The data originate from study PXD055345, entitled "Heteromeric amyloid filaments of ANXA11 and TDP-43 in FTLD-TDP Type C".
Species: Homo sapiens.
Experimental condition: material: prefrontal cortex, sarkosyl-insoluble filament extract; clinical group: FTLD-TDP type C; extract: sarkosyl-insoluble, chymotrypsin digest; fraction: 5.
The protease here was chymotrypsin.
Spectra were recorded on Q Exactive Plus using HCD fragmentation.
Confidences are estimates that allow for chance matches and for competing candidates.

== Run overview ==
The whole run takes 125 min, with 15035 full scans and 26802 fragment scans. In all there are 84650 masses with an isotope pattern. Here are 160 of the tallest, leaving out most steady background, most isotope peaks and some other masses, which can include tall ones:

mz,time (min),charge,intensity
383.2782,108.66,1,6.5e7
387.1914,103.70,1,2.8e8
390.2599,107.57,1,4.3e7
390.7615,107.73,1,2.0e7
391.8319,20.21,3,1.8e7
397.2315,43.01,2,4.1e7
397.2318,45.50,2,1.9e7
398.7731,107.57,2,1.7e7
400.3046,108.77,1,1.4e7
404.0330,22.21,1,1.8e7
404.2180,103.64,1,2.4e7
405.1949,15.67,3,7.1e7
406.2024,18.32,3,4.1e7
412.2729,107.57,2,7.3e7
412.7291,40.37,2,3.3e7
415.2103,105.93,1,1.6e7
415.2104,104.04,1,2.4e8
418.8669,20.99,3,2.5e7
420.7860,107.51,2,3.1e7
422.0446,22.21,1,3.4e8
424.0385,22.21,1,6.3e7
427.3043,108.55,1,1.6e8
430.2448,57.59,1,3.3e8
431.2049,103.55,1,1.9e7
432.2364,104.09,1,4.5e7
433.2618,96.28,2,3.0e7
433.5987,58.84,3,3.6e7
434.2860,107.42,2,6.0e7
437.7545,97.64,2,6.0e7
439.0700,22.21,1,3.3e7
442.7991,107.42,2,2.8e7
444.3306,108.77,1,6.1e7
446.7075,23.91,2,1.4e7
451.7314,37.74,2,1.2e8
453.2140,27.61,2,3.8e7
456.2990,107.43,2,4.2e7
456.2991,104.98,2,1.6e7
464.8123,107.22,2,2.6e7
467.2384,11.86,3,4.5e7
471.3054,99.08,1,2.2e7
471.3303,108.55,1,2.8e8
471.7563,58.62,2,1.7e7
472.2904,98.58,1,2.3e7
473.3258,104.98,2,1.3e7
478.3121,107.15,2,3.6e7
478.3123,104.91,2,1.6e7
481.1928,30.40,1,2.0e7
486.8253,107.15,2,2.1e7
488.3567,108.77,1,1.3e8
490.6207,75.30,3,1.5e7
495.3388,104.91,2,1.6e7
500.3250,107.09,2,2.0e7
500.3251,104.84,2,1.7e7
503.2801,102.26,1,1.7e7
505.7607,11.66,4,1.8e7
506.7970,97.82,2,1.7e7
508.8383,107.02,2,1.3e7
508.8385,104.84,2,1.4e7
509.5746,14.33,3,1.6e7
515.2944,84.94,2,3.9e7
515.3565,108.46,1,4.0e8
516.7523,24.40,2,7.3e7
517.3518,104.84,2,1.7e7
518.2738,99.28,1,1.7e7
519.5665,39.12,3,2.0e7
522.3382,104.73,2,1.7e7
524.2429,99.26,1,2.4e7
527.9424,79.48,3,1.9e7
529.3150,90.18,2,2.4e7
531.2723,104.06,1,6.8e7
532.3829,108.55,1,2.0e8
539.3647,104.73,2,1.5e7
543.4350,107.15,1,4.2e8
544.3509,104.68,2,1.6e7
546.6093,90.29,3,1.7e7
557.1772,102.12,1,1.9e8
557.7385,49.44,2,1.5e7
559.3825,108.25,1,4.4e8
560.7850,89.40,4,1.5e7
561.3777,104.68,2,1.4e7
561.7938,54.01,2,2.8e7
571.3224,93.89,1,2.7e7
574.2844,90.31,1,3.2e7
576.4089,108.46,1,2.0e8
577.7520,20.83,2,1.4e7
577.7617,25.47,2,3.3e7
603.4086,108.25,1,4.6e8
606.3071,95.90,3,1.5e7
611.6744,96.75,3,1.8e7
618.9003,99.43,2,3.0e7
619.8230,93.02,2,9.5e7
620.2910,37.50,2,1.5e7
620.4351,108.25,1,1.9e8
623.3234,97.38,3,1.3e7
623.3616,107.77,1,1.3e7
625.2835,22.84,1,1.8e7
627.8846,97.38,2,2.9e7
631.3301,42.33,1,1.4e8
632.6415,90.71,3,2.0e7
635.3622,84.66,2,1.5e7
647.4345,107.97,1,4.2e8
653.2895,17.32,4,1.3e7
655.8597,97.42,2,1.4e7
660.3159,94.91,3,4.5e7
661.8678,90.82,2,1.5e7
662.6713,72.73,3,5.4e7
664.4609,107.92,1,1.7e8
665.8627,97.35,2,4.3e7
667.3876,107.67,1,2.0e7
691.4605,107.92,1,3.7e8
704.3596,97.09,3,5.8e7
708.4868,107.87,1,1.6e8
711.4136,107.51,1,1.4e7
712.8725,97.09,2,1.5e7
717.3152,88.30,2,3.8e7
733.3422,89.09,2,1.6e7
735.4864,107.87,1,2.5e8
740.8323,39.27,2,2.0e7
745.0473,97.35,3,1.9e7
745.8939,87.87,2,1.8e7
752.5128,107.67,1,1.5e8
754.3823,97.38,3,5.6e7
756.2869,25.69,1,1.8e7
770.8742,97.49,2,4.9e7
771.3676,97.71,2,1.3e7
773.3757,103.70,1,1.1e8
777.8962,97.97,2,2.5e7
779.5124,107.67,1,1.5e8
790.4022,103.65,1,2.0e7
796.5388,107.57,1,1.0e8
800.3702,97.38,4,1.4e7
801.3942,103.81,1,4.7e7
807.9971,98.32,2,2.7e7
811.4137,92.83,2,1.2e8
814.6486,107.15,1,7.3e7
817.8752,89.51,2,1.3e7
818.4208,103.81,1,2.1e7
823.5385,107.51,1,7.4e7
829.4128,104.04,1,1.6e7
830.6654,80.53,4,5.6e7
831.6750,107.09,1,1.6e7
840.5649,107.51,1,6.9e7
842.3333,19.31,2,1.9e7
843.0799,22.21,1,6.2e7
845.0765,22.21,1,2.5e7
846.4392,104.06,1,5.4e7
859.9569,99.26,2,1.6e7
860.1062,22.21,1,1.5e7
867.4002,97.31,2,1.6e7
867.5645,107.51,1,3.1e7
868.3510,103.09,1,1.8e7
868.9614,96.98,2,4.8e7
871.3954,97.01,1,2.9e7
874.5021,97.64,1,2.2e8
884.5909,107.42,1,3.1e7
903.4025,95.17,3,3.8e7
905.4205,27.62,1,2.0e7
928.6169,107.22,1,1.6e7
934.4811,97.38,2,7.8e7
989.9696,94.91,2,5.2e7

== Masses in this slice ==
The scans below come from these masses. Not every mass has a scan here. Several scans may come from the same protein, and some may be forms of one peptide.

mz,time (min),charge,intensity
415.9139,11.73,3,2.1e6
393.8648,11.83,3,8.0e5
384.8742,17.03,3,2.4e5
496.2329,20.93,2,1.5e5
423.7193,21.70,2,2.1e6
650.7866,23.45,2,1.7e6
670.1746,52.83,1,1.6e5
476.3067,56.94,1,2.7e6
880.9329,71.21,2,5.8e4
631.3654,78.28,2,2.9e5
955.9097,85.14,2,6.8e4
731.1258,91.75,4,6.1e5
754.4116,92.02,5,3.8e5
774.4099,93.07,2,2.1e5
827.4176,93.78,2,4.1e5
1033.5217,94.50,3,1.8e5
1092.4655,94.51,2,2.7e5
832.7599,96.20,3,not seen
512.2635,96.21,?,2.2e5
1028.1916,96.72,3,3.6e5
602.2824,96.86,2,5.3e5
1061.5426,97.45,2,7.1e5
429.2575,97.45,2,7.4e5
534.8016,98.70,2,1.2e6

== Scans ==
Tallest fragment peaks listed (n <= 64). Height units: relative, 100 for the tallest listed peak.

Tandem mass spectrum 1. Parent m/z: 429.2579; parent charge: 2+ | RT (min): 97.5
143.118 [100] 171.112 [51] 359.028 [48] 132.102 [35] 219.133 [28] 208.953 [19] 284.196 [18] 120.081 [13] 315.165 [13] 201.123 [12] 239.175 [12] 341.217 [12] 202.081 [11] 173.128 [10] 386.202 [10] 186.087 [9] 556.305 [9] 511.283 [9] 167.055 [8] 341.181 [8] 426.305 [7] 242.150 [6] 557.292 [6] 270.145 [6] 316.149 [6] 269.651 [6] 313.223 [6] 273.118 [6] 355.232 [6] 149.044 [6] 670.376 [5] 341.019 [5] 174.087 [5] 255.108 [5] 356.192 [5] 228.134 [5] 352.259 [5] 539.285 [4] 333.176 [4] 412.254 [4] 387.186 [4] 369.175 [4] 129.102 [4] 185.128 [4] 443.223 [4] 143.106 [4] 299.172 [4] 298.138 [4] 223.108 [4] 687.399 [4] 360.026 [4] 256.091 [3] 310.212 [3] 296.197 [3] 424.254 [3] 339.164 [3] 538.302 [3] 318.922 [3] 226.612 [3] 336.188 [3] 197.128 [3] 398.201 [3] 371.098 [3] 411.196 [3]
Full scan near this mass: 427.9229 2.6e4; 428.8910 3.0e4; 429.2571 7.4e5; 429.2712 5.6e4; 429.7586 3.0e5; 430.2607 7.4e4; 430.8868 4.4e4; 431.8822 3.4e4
Hits:
* GLLGLANSL | probable
Matched peaks:
- y1, 132.102
- a2, 143.118
- b2, 171.112
- internal NS-CO, 174.087
- internal LA, 185.128
- internal AN, 186.087
- y2-H2O, 201.123
- internal NS, 202.081
- y2, 219.133
- internal GLA, 242.150
- internal ANS-H2O, 255.108
- internal ANS, 273.118
- b3, 284.196
- internal LAN, 299.172
- a4, 313.223
- y3-H2O, 315.165
- y3-NH3, 316.149
- y3, 333.176
- b4, 341.217
- internal LGLA, 355.232
- internal GLAN, 356.192
- y4-H2O, 386.202
- y4-NH3, 387.186
- y6-H2O, 556.305
- y6-NH3, 557.292
- y7-NH3, 670.376
- y7, 687.399

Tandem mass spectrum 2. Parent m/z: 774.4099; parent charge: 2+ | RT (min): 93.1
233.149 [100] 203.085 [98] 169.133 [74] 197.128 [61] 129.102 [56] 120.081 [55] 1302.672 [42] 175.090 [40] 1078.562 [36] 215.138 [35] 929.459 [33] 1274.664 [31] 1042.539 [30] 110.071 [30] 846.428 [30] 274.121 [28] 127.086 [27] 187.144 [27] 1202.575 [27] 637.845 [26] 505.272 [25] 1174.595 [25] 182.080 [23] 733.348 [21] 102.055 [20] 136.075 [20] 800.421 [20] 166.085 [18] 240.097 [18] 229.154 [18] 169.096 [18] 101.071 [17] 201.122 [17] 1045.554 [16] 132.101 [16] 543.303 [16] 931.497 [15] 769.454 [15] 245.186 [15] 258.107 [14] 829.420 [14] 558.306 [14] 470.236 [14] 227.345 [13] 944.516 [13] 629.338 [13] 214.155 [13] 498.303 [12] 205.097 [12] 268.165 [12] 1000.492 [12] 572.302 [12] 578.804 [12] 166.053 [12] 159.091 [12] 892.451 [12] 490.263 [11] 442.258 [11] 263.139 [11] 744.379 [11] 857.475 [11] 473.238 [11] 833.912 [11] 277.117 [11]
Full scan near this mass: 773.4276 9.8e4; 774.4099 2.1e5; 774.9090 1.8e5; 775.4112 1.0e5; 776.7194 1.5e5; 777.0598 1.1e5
Hits:
* AMAPVFEQKAEITL | secure
Matched peaks:
- imm(Q), 101.071
- imm(E), 102.055
- imm(F), 120.081
- y1, 132.101
- a2, 175.090
- b2, 203.085
- y2-H2O, 215.138
- y2, 233.149
- b3, 274.121
- internal KAEI, 442.258
- b5, 470.236
- internal PVFE, 473.238
- y11-NH3++, 629.338
- y11++, 637.845
- y8, 931.497
- y9, 1078.562
- b11, 1202.575
- y11, 1274.664

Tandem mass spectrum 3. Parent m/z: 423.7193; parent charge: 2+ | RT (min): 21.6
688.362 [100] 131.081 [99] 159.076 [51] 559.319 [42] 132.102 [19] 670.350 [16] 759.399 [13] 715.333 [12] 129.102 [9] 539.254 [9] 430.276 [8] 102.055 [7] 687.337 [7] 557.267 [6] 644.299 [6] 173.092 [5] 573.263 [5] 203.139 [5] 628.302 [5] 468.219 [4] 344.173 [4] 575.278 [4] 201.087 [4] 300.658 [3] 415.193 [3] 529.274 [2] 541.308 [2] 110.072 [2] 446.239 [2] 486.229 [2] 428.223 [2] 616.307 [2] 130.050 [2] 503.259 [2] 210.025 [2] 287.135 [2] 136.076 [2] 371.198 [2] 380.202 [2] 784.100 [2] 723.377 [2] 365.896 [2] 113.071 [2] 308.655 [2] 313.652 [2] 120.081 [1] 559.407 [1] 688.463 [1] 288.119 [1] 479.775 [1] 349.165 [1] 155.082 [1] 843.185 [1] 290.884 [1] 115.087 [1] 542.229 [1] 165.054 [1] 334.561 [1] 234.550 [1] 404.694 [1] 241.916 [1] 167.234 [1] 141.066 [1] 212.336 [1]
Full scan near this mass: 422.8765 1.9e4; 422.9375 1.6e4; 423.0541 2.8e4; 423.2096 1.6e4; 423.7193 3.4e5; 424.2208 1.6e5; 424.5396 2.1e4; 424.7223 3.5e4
Hits:
* SAEERAAL | secure
Matched peaks:
- imm(E), 102.055
- a2, 131.081
- y1, 132.102
- b2-H2O, 141.066
- b2, 159.076
- internal AE-CO, 173.092
- internal AE, 201.087
- y2, 203.139
- b5++, 287.135
- b3, 288.119
- b6-H2O++, 313.652
- b7-H2O++, 349.165
- y7-H2O++, 371.198
- y7++, 380.202
- internal EER, 415.193
- internal ERAA, 428.223
- y4, 430.276
- internal AEER, 486.229
- y5-H2O, 541.308
- y5, 559.319
- b5, 573.263
- a6, 616.307
- b6, 644.299
- y6-H2O, 670.350
- a7, 687.337
- y6, 688.362
- b7, 715.333
- y7, 759.399

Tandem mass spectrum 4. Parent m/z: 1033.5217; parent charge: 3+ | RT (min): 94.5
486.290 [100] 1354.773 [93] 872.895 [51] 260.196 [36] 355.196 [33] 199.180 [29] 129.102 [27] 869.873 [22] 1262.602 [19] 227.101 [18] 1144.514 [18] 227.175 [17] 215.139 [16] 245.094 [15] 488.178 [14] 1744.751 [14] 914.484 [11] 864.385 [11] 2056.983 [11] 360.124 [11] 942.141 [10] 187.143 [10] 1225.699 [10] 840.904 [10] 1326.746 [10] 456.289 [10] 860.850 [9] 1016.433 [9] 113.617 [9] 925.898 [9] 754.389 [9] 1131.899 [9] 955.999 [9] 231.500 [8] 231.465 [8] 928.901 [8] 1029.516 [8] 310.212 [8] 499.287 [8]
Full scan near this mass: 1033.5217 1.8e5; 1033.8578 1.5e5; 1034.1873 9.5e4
Hits:
* LLTTFPRPVTVEPM(ox)DQLDDEEGLPEKL | uncertain
Matched peaks:
- internal LT-CO, 187.143
- a2, 199.180
- internal LT, 215.139
- internal EP, 227.101
- b2, 227.175
- internal PM(ox), 245.094
- y2, 260.196
- b3-H2O, 310.212
- internal PEK, 355.196
- internal PM(ox)D, 360.124
- y4, 486.290
- internal PM(ox)DQ, 488.178
- y15-CH4SO++, 840.904
- y15-NH3++, 864.385
- y15++, 872.895
- y8, 914.484
- y16-NH3++, 928.901
- y9, 1029.516
- b12, 1354.773

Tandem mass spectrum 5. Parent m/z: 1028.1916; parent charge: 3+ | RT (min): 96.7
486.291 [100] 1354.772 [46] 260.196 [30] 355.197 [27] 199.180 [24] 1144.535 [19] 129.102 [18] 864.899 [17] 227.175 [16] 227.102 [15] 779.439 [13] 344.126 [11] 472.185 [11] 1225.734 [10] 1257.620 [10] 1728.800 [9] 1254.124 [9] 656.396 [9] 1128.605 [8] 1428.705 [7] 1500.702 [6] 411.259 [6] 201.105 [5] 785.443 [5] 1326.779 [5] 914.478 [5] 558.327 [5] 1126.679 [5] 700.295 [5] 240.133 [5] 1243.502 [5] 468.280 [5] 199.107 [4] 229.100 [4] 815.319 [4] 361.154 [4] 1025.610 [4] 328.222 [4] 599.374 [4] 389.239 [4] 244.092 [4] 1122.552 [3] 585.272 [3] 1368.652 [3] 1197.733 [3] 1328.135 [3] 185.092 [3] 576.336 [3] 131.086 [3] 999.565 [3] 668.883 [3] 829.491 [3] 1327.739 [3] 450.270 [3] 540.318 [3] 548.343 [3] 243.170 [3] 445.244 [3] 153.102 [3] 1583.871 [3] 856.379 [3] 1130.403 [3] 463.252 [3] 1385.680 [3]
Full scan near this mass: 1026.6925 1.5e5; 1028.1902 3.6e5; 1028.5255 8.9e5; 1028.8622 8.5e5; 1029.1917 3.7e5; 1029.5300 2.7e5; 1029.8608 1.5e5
Hits:
* LLTTFPRPVTVEPMDQLDDEEGLPEKL | secure
Matched peaks:
- internal EP-CO, 199.107
- a2, 199.180
- internal PM-CO, 201.105
- internal EP, 227.102
- b2, 227.175
- internal PM, 229.100
- y2-NH3, 243.170
- internal DQ, 244.092
- y2, 260.196
- b3, 328.222
- internal PMD, 344.126
- internal PEK, 355.197
- y3, 389.239
- b4-H2O, 411.259
- internal LTTF, 463.252
- y4-H2O, 468.280
- internal PMDQ, 472.185
- y4, 486.291
- a5, 548.343
- b5-H2O, 558.327
- b5, 576.336
- internal PMDQL, 585.272
- y5, 599.374
- y6, 656.396
- b12-H2O++, 668.883
- internal PMDQLD, 700.295
- y7, 785.443
- b7, 829.491
- y15++, 864.899
- y8, 914.478
- b9, 1025.610
- y10, 1144.535
- a11, 1197.733
- b11, 1225.734
- y22++, 1254.124
- y11, 1257.620
- a12, 1326.779
- b12, 1354.772
- y12-NH3, 1368.652
- y12, 1385.680
- y25++, 1428.705
- y13, 1500.702
- y15, 1728.800

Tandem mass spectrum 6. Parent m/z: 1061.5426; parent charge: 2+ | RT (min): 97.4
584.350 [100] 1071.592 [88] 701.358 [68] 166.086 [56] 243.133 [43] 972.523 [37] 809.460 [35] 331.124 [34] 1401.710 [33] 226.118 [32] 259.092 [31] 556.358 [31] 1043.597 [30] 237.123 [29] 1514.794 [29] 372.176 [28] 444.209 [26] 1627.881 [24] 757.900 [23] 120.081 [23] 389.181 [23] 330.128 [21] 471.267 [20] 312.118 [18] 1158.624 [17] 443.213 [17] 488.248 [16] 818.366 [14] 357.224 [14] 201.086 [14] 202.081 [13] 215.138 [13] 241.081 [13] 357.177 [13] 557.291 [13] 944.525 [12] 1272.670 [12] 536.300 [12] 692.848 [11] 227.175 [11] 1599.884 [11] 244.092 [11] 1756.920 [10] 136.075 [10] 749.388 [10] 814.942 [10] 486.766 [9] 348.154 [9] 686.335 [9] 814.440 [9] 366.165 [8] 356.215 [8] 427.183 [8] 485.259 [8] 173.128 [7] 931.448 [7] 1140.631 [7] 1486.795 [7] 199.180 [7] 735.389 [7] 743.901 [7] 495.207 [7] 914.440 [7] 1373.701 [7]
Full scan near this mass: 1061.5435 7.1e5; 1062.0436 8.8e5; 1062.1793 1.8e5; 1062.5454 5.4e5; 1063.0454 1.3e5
Hits:
* TVRNLPQYVSNELLEEAF | secure
Matched peaks:
- imm(F), 120.081
- imm(Y), 136.075
- y1, 166.086
- a2, 173.128
- internal LL-CO, 199.180
- internal EA, 201.086
- internal SN, 202.081
- internal EL-CO, 215.138
- internal PQ, 226.118
- internal LL, 227.175
- y2, 237.123
- internal EE-H2O, 241.081
- internal EL, 243.133
- internal NE, 244.092
- internal EE, 259.092
- internal EEA-H2O, 312.118
- internal EEA, 330.128
- internal SNE, 331.124
- y3-H2O, 348.154
- internal ELL, 356.215
- internal NEL, 357.177
- b3, 357.224
- y3, 366.165
- internal LEE, 372.176
- internal PQY, 389.181
- internal LEEA, 443.213
- internal SNEL, 444.209
- b4, 471.267
- internal ELLE, 485.259
- internal PQYV, 488.248
- y4, 495.207
- b9++, 536.300
- a5, 556.358
- b5, 584.350
- b12-NH3++, 692.848
- b12++, 701.358
- b13-NH3++, 749.388
- b13++, 757.900
- b7, 809.460
- b14++, 814.440
- b14++ iso1, 814.942
- a8, 944.525
- b8, 972.523
- a9, 1043.597
- b9, 1071.592
- b10, 1158.624
- b11, 1272.670
- b12, 1401.710
- a13, 1486.795
- b13, 1514.794
- a14, 1599.884
- b14, 1627.881
- b15, 1756.920

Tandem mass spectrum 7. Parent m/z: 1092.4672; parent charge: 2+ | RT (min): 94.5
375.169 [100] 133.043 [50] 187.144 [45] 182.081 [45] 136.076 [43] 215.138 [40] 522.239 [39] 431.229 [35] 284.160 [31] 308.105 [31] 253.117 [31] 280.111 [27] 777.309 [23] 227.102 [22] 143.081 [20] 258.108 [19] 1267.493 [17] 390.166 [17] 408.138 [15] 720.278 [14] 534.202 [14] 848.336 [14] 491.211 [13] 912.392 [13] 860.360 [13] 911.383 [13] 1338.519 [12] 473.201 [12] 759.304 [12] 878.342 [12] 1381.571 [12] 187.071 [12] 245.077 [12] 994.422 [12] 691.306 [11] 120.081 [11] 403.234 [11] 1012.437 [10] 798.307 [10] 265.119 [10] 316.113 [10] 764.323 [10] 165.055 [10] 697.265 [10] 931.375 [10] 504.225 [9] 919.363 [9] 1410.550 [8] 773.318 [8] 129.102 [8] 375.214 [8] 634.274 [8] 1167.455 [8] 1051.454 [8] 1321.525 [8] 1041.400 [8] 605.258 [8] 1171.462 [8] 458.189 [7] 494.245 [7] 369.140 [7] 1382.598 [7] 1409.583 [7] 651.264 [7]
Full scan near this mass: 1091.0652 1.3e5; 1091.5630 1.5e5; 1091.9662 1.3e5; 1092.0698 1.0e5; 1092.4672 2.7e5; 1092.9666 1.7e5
Hits:
* TIC(cam)FPEYTGPNTYEDAAAY as its M+1 isotope | probable
Matched peaks:
- imm(F), 120.081
- imm(C(cam)), 133.043
- imm(Y), 136.076
- y1, 182.081
- a2, 187.144
- b2, 215.138
- y2, 253.117
- internal DAA, 258.108
- internal EDA, 316.113
- b3, 375.169
- internal PEY, 390.166
- internal YED, 408.138
- internal PEYT, 491.211
- a4, 494.245
- b4-H2O, 504.225
- b4, 522.239
- internal C(cam)FPE, 534.202
- internal PNTYE, 605.258
- internal PNTYED, 720.278
- b7, 911.383
- b7 iso1, 912.392
- b8-H2O, 994.422
- b8, 1012.437
- b9-H2O, 1051.454

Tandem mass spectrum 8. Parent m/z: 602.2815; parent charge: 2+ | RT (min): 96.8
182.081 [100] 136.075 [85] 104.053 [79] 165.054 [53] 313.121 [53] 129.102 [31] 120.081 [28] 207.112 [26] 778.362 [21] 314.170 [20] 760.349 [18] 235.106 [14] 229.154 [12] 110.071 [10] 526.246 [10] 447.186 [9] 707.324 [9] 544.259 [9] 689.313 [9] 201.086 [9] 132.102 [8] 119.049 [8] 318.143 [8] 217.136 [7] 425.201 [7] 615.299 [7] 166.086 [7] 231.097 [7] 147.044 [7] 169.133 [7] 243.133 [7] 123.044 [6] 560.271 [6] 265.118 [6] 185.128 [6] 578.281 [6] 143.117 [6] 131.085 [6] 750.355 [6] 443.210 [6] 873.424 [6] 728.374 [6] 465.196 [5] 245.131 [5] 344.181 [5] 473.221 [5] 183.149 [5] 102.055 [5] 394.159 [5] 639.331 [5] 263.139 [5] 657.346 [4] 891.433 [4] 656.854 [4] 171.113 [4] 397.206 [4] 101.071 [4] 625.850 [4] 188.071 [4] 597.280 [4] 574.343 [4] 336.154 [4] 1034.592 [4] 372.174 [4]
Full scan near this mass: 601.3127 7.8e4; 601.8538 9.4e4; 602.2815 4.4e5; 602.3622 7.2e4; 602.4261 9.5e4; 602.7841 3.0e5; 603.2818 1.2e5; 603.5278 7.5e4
Hits:
* AYTELEAIMY | secure
Matched peaks:
- imm(E), 102.055
- imm(M), 104.053
- imm(Y), 136.075
- y1, 182.081
- internal AI, 185.128
- internal EA, 201.086
- a2, 207.112
- internal IM-CO, 217.136
- internal TE, 231.097
- b2, 235.106
- internal EL, 243.133
- internal IM, 245.131
- internal YT, 265.118
- y2, 313.121
- internal LEA, 314.170
- b3-H2O, 318.143
- b3, 336.154
- internal TEL, 344.181
- internal ELE, 372.174
- internal YTE, 394.159
- internal ELEA, 443.210
- b4-H2O, 447.186
- b4, 465.196
- internal TELE, 473.221
- b5-H2O, 560.271
- b5, 578.281
- b6-H2O, 689.313
- b6, 707.324
- b7-H2O, 760.349
- b7, 778.362
- b8-H2O, 873.424
- b8, 891.433

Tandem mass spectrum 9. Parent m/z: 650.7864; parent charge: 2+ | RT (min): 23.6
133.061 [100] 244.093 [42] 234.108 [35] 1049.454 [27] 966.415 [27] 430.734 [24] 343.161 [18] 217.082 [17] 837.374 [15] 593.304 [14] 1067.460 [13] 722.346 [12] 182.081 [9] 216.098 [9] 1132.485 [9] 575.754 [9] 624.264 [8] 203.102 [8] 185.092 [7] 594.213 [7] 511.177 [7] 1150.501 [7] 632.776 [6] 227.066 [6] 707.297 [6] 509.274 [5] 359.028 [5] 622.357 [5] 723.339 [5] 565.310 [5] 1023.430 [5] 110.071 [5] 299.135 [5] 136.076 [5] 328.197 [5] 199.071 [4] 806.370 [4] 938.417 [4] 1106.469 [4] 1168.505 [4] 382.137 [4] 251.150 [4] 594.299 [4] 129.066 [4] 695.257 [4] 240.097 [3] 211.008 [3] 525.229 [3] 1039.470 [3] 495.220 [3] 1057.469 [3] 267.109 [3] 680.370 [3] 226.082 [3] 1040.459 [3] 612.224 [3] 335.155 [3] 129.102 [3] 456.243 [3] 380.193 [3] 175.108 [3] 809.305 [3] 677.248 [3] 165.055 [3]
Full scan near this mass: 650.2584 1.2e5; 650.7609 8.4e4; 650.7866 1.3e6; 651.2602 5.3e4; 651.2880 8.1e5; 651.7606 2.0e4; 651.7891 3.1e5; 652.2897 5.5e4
Hits:
* DQVLHEDETTN | secure
Matched peaks:
- imm(H), 110.071
- y1, 133.061
- internal TT-CO, 175.108
- internal TT-H2O, 185.092
- internal TT, 203.102
- a2, 216.098
- y2-NH3, 217.082
- b2-H2O, 226.082
- b2-NH3, 227.066
- y2, 234.108
- b2, 244.093
- internal LH, 251.150
- internal HE, 267.109
- y3, 335.155
- b3, 343.161
- internal LHE, 380.193
- internal HED, 382.137
- b4, 456.243
- internal LHED, 495.220
- internal HEDE, 511.177
- b9-H2O++, 525.229
- a5, 565.310
- b10-H2O++, 575.754
- b5, 593.304
- b6, 722.346
- b7, 837.374
- a8, 938.417
- b8, 966.415
- y9-H2O, 1039.470
- y9-NH3, 1040.459
- b9-H2O, 1049.454
- y9, 1057.469
- b9, 1067.460
- b10-H2O, 1150.501
- b10, 1168.505

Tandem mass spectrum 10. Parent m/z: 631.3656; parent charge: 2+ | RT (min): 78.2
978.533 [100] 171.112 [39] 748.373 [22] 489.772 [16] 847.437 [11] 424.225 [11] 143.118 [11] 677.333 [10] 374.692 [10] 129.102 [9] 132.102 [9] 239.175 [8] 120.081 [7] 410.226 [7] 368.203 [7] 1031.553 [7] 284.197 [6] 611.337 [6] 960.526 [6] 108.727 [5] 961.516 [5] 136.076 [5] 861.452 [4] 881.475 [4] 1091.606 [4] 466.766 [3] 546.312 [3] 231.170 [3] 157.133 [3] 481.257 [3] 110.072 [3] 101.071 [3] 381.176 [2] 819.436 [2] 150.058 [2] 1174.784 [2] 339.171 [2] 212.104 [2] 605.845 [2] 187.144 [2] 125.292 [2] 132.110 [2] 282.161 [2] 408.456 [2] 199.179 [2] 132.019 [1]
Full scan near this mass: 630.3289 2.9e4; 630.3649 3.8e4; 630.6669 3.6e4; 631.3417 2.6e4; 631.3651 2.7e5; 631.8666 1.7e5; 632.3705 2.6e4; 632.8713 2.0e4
Hits:
* VAIPNRPPDAVL | secure
Matched peaks:
- y1, 132.102
- a2, 143.118
- b2, 171.112
- internal PN, 212.104
- y2, 231.170
- b3, 284.197
- internal PNR, 368.203
- internal PPDA, 381.176
- y9-NH3++, 481.257
- y9++, 489.772
- y10++, 546.312
- y6, 611.337
- internal PNRPPD, 677.333
- y8, 881.475
- b9, 960.526
- y9-NH3, 961.516
- y9, 978.533
- b10, 1031.553
- y10, 1091.606

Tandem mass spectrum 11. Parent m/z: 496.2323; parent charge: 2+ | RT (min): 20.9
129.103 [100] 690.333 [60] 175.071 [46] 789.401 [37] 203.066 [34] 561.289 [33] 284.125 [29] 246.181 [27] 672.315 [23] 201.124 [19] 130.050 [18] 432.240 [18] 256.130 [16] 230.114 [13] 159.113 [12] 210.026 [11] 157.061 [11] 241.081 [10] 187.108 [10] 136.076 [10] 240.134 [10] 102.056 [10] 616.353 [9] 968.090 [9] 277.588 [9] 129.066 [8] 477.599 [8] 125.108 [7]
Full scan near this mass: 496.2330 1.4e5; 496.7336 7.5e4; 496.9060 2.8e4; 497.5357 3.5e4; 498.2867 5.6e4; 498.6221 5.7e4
Hits:
* DSVEEGEKV | secure
Matched peaks:
- imm(E), 102.056
- internal SV-CO, 159.113
- a2, 175.071
- internal SV, 187.108
- b2, 203.066
- y2, 246.181
- b3-H2O, 284.125
- y5, 561.289
- y6-H2O, 672.315
- y6, 690.333
- y7, 789.401

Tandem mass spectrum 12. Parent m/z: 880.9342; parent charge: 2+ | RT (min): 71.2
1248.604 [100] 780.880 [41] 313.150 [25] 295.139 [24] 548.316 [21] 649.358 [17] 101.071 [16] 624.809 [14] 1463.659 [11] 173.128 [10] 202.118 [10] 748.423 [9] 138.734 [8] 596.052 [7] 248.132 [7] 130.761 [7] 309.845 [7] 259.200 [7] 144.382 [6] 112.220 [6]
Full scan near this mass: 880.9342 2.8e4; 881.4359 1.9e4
Hits:
* SLPSQPC(cam)NEVTPRIY | probable
Matched peaks:
- imm(Q), 101.071
- a2, 173.128
- internal PSQ-H2O, 295.139
- internal PSQ, 313.150
- y4, 548.316
- y10++, 624.809
- y5, 649.358
- y6, 748.423
- y13++, 780.880
- y10, 1248.604

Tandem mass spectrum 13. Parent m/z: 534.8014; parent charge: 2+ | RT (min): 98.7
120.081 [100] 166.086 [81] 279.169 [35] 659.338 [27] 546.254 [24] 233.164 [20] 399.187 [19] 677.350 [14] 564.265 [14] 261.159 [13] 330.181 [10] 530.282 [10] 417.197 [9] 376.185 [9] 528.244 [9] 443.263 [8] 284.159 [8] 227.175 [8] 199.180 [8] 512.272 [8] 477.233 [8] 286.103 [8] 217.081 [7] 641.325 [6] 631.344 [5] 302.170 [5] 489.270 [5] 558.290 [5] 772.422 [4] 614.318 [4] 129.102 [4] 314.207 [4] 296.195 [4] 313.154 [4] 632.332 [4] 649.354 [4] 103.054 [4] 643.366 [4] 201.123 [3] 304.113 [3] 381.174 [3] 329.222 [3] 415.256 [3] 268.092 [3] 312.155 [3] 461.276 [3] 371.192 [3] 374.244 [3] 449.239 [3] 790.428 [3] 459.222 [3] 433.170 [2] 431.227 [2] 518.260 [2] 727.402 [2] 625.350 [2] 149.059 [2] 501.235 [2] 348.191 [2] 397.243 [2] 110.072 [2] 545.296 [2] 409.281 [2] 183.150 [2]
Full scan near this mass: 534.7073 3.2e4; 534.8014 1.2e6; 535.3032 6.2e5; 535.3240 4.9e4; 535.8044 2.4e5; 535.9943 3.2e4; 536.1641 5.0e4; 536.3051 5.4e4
Hits:
* FIDTSIILF | secure
Matched peaks:
- imm(F), 120.081
- y1, 166.086
- internal II-CO, 199.180
- internal SI, 201.123
- internal DT, 217.081
- internal II, 227.175
- a2, 233.164
- b2, 261.159
- y2, 279.169
- internal TSI-H2O, 284.159
- internal DTS-H2O, 286.103
- internal SII-H2O, 296.195
- internal TSI, 302.170
- internal DTS, 304.113
- internal SII, 314.207
- a3, 348.191
- y3-H2O, 374.244
- b3, 376.185
- internal TSII, 415.256
- internal IDTS, 417.197
- a4, 449.239
- b4-H2O, 459.222
- b4, 477.233
- b5-H2O, 546.254
- b5, 564.265
- a6, 649.354
- b6-H2O, 659.338
- b6, 677.350
- b7-H2O, 772.422
- b7, 790.428

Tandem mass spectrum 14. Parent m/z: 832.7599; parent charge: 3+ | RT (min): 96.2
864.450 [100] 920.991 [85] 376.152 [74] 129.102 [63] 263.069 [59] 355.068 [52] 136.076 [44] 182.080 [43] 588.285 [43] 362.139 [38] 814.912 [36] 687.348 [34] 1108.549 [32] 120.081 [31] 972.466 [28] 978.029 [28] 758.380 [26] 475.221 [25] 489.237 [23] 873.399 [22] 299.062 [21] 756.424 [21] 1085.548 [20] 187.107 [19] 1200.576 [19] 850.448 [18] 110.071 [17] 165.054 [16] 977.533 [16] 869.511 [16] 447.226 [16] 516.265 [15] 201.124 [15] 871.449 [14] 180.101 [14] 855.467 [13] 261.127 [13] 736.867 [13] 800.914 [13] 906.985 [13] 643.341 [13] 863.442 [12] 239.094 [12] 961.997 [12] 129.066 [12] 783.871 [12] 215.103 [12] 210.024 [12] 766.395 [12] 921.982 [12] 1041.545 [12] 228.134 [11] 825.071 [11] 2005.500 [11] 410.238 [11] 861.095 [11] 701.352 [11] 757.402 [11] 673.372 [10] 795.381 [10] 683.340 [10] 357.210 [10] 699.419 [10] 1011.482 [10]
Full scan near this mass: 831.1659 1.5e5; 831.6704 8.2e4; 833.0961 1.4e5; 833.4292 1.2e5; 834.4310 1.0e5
Hits:
* KC(cam)EAVVADVLDKGSGVVIIM(ox)DVY | secure
Matched peaks:
- imm(Y), 136.076
- y1, 182.080
- internal LDK, 357.210
- internal IM(ox)D, 376.152
- internal IM(ox)DV, 475.221
- internal IIM(ox)D, 489.237
- b5, 588.285
- b6, 687.348
- b14++, 736.867
- b7, 758.380
- b16++, 814.912
- y7-H2O, 850.448
- b17++, 864.450
- b8, 873.399
- b18++, 920.991
- b9, 972.466
- b19++, 977.533
- b19++ iso1, 978.029
- b10, 1085.548
- b21++, 1108.549
- b11, 1200.576

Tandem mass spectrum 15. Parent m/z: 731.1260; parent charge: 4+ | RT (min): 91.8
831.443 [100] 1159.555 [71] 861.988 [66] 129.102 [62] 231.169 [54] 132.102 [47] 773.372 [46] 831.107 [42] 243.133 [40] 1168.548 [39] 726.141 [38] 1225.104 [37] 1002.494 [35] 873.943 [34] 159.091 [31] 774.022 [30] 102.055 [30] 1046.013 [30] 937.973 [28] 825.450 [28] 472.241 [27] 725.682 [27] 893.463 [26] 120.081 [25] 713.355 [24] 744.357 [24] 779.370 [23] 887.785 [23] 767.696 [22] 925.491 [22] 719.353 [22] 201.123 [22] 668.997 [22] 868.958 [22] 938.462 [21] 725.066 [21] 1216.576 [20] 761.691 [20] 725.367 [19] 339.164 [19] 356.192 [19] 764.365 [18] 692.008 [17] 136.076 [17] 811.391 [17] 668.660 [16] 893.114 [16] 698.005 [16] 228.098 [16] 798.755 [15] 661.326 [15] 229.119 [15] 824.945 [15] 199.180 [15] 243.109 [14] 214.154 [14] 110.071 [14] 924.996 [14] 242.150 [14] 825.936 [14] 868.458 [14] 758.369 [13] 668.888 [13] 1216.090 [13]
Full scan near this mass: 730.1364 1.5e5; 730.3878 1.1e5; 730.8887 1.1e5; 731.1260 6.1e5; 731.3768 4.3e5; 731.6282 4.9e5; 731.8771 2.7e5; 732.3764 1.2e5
Hits:
* KKIC(cam)DFENASKPQSIQESTGSIIEVL | probable
Matched peaks:
- imm(E), 102.055
- imm(F), 120.081
- b2++, 129.102
- y1, 132.102
- y2, 231.169
- b11++, 661.326
- b17+++, 668.660
- b17+++ iso1, 668.997
- b21+++, 779.370
- b15++, 873.943
- b16++, 937.973
- b17++, 1002.494
- b18++, 1046.013
- b21-H2O++, 1159.555
- b21++, 1168.548
- b22-H2O++, 1216.090
- b22-NH3++, 1216.576
- b22++, 1225.104

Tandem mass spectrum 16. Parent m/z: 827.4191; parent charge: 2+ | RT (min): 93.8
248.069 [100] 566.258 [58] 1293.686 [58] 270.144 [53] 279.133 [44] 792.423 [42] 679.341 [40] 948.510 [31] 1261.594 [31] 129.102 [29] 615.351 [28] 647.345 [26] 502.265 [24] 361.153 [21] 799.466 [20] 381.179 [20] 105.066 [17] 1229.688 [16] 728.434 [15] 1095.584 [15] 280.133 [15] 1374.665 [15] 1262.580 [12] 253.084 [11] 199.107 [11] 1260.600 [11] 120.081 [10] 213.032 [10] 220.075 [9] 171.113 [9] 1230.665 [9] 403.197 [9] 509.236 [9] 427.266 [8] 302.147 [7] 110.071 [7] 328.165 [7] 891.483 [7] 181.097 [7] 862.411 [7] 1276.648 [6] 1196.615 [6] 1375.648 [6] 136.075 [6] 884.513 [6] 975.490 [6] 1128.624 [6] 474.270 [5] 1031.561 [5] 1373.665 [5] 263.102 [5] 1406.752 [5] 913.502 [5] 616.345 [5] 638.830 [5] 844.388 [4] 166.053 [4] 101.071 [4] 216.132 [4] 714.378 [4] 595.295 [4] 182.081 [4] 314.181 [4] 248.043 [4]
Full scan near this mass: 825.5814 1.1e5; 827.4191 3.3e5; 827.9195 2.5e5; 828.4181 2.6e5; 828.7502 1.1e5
Hits:
* SC(cam)LPTFGVIIGQKSM(ox) | secure
Matched peaks:
- imm(Q), 101.071
- imm(F), 120.081
- y1, 166.053
- internal IG, 171.113
- internal PT-H2O, 181.097
- internal PT, 199.107
- internal KS, 216.132
- a2, 220.075
- b2, 248.069
- y2, 253.084
- internal GQK, 314.181
- b3, 361.153
- y3, 381.179
- internal PTFG, 403.197
- internal IGQK, 427.266
- internal PTFGV, 502.265
- y4, 509.236
- y5, 566.258
- internal PTFGVI, 615.351
- y12-NH3++, 638.830
- y12++, 647.345
- y6, 679.341
- y7, 792.423
- b8-H2O, 844.388
- b8, 862.411
- y9-CH4SO, 884.513
- y8, 891.483
- y9, 948.510
- b9, 975.490
- y10, 1095.584
- y11, 1196.615
- y12-CH4SO, 1229.688
- y12-NH3, 1276.648
- y12, 1293.686
- y13, 1406.752

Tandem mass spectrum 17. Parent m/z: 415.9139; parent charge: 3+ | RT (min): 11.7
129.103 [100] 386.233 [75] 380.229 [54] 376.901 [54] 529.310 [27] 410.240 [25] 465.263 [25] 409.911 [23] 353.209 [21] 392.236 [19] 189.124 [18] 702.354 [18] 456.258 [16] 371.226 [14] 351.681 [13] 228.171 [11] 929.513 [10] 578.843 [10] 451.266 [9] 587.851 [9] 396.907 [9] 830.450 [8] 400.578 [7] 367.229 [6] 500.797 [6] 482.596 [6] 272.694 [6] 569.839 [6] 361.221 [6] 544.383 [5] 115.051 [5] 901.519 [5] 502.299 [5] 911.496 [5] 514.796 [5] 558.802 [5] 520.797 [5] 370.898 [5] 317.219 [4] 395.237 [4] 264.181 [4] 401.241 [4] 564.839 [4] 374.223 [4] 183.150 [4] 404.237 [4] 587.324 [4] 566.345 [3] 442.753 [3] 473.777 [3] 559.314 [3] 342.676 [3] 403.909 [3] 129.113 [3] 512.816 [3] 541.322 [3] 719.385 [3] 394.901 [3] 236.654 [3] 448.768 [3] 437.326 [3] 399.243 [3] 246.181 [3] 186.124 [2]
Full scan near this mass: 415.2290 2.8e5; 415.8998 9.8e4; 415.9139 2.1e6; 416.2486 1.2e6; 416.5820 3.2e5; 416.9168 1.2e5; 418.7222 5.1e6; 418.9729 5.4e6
Hits:
* GGKRTSDKVKVA | secure
Matched peaks:
- b2, 115.051
- imm(R), 129.113
- y2, 189.124
- y5-NH3++, 264.181
- y5++, 272.694
- y3, 317.219
- b7-H2O++, 342.676
- b7++, 351.681
- y11+++, 396.907
- b4, 399.243
- prec-H2O+++, 409.911
- prec-NH3+++, 410.240
- b9-H2O++, 456.258
- b9++, 465.263
- y9++, 502.299
- b10-NH3++, 520.797
- b10++, 529.310
- y5, 544.383
- y10++, 566.345
- b11-H2O++, 569.839
- b11++, 578.843
- b6, 587.324
- b7, 702.354
- b8, 830.450
- a9, 901.519
- b9, 929.513

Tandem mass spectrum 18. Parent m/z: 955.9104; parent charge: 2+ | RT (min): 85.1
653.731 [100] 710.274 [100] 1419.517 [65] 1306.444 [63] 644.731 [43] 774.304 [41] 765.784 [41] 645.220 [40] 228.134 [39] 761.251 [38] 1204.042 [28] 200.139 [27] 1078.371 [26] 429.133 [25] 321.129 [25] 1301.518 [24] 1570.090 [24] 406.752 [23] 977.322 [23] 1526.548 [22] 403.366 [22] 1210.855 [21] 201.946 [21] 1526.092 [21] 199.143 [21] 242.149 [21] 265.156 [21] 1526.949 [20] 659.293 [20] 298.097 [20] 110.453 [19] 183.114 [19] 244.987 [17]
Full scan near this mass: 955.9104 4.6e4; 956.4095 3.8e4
Hits:
* C(cam)HMTC(cam)ATDTNNIQVVF | secure
Matched peaks:
- internal VV, 199.143
- internal NI-CO, 200.139
- internal NI, 228.134
- internal IQ, 242.149
- y2, 265.156
- b2, 298.097
- b3, 429.133
- b11-H2O++, 644.731
- b11-NH3++, 645.220
- b11++, 653.731
- b12++, 710.274
- b6, 761.251
- b13-NH3++, 765.784
- b13++, 774.304
- b8, 977.322
- b9, 1078.371
- b11, 1306.444
- b12, 1419.517

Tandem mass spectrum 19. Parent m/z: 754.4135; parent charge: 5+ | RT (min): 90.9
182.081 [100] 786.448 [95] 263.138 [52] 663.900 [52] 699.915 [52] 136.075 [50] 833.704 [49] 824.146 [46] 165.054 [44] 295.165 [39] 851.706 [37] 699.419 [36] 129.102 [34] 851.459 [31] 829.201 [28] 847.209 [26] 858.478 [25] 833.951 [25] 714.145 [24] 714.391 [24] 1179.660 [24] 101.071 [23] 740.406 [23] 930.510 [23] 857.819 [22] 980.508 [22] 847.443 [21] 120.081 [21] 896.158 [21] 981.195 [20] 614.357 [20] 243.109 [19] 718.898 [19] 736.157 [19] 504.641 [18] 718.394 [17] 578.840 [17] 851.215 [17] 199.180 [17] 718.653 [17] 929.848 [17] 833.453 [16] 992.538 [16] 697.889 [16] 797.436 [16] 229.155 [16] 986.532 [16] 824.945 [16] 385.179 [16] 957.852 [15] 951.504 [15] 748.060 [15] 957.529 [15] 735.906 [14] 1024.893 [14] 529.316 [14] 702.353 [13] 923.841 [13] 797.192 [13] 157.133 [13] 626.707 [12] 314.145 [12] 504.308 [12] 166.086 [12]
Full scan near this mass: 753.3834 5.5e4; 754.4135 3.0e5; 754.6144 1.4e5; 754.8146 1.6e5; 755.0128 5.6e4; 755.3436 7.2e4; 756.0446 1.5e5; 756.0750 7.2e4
Hits:
* GGKRTSDKVKVAVAIPNRPPDAVLTDTTSLNQAALY as its M+1 isotope | favoured
* GGKRTSDKVKVAVAIPN(deam)RPPDAVLTDTTSLNQAALY | outside chance
Matched peaks, assuming the first:
- imm(Q), 101.071
- imm(Y), 136.075
- y1, 182.081
- y2, 295.165
- internal NQA, 314.145
- b15+++, 504.308
- b15+++ iso1, 504.641
- b10++, 529.316
- b11++, 578.840
- b12++, 614.357
- b18+++, 626.707
- b13++, 663.900
- b14++, 699.419
- b14++ iso1, 699.915
- b7, 702.353
- b23+++, 786.448
- b24+++, 824.146
- b25+++, 857.819
- b26+++, 896.158
- b27+++, 929.848
- y9, 980.508
- b29+++, 992.538

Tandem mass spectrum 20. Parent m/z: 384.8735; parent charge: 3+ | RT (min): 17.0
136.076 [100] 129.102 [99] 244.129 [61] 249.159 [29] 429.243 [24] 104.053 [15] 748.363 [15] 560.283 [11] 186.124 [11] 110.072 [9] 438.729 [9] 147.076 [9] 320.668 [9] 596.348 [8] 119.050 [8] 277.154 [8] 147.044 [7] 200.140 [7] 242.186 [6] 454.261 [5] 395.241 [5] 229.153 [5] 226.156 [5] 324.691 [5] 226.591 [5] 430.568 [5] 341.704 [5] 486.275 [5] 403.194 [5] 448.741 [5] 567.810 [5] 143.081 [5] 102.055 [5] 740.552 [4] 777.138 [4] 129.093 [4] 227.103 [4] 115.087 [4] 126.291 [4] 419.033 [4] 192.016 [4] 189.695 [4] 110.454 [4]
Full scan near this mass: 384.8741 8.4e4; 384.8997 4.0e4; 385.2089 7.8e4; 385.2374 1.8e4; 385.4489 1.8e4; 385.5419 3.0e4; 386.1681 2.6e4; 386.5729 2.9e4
Hits:
* YIKSTMGKPQ | secure
Matched peaks:
- imm(M), 104.053
- imm(Y), 136.076
- y1, 147.076
- internal GK, 186.124
- internal KP, 226.156
- y2-NH3, 227.103
- internal IK, 242.186
- y2, 244.129
- a2, 249.159
- b2, 277.154
- y4, 429.243
- y8++, 438.729
- y5, 560.283
- y7, 748.363

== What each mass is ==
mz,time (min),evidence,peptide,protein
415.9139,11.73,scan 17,GGKRTSDKVKVA,HSD17B4
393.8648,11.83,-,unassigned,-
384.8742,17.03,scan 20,YIKSTMGKPQ,RPL10A
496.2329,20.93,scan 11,DSVEEGEKV,HSD17B4
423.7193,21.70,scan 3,SAEERAAL,GNAO1 (or a close relative)
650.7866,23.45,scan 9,DQVLHEDETTN,GNAO1
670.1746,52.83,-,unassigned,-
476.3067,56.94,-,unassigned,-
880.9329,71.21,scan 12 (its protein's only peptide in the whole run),SLPSQPC(cam)NEVTPRIY,DUSP3 (rests on one peptide)
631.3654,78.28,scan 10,VAIPNRPPDAVL,HSD17B4
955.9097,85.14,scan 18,C(cam)HMTC(cam)ATDTNNIQVVF,GNAO1
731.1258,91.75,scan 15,KKIC(cam)DFENASKPQSIQESTGSIIEVL,HSD17B4
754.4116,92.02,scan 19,GGKRTSDKVKVAVAIPNRPPDAVLTDTTSLNQAALY as its M+1 isotope (uncertain),HSD17B4
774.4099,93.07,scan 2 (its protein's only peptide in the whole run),AMAPVFEQKAEITL,COPG2 (rests on one peptide)
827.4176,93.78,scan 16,SC(cam)LPTFGVIIGQKSM(ox),HSD17B4
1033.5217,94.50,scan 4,LLTTFPRPVTVEPM(ox)DQLDDEEGLPEKL (uncertain),"NONO, if the peptide is right"
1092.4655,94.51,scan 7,TIC(cam)FPEYTGPNTYEDAAAY as its M+1 isotope,GNAO1
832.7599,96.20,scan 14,KC(cam)EAVVADVLDKGSGVVIIM(ox)DVY,HSD17B4
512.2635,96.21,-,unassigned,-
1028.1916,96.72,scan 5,LLTTFPRPVTVEPMDQLDDEEGLPEKL,NONO
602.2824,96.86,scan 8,AYTELEAIMY,HSD17B4
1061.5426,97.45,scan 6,TVRNLPQYVSNELLEEAF,NONO
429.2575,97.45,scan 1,GLLGLANSL,HSD17B4
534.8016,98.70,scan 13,FIDTSIILF,GNAO1

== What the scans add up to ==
- Scans 1, 8, 10, 11, 14, 15, 16, 17 and 19: 9 peptides of Peroxisomal multifunctional enzyme type 2 (HSD17B4, P51659). These scans cover residues 74-82, 170-178, 274-299, 338-347, 372-386, 424-446 and 470-505 of its 736 residues.
- Scans 3, 7, 9, 13 and 18: 5 peptides of Guanine nucleotide-binding protein G(o) subunit alpha (GNAO1, P09471). These scans cover residues 6-13, 232-242, 260-268, 285-303 and 321-336 of its 354 residues. 1 of the peptides could also come from a close relative.
- Scans 5 and 6: 2 peptides of Non-POU domain-containing octamer-binding protein (NONO, Q15233). These scans cover residues 151-168 and 214-240 of its 471 residues. Scan 4 may belong here too.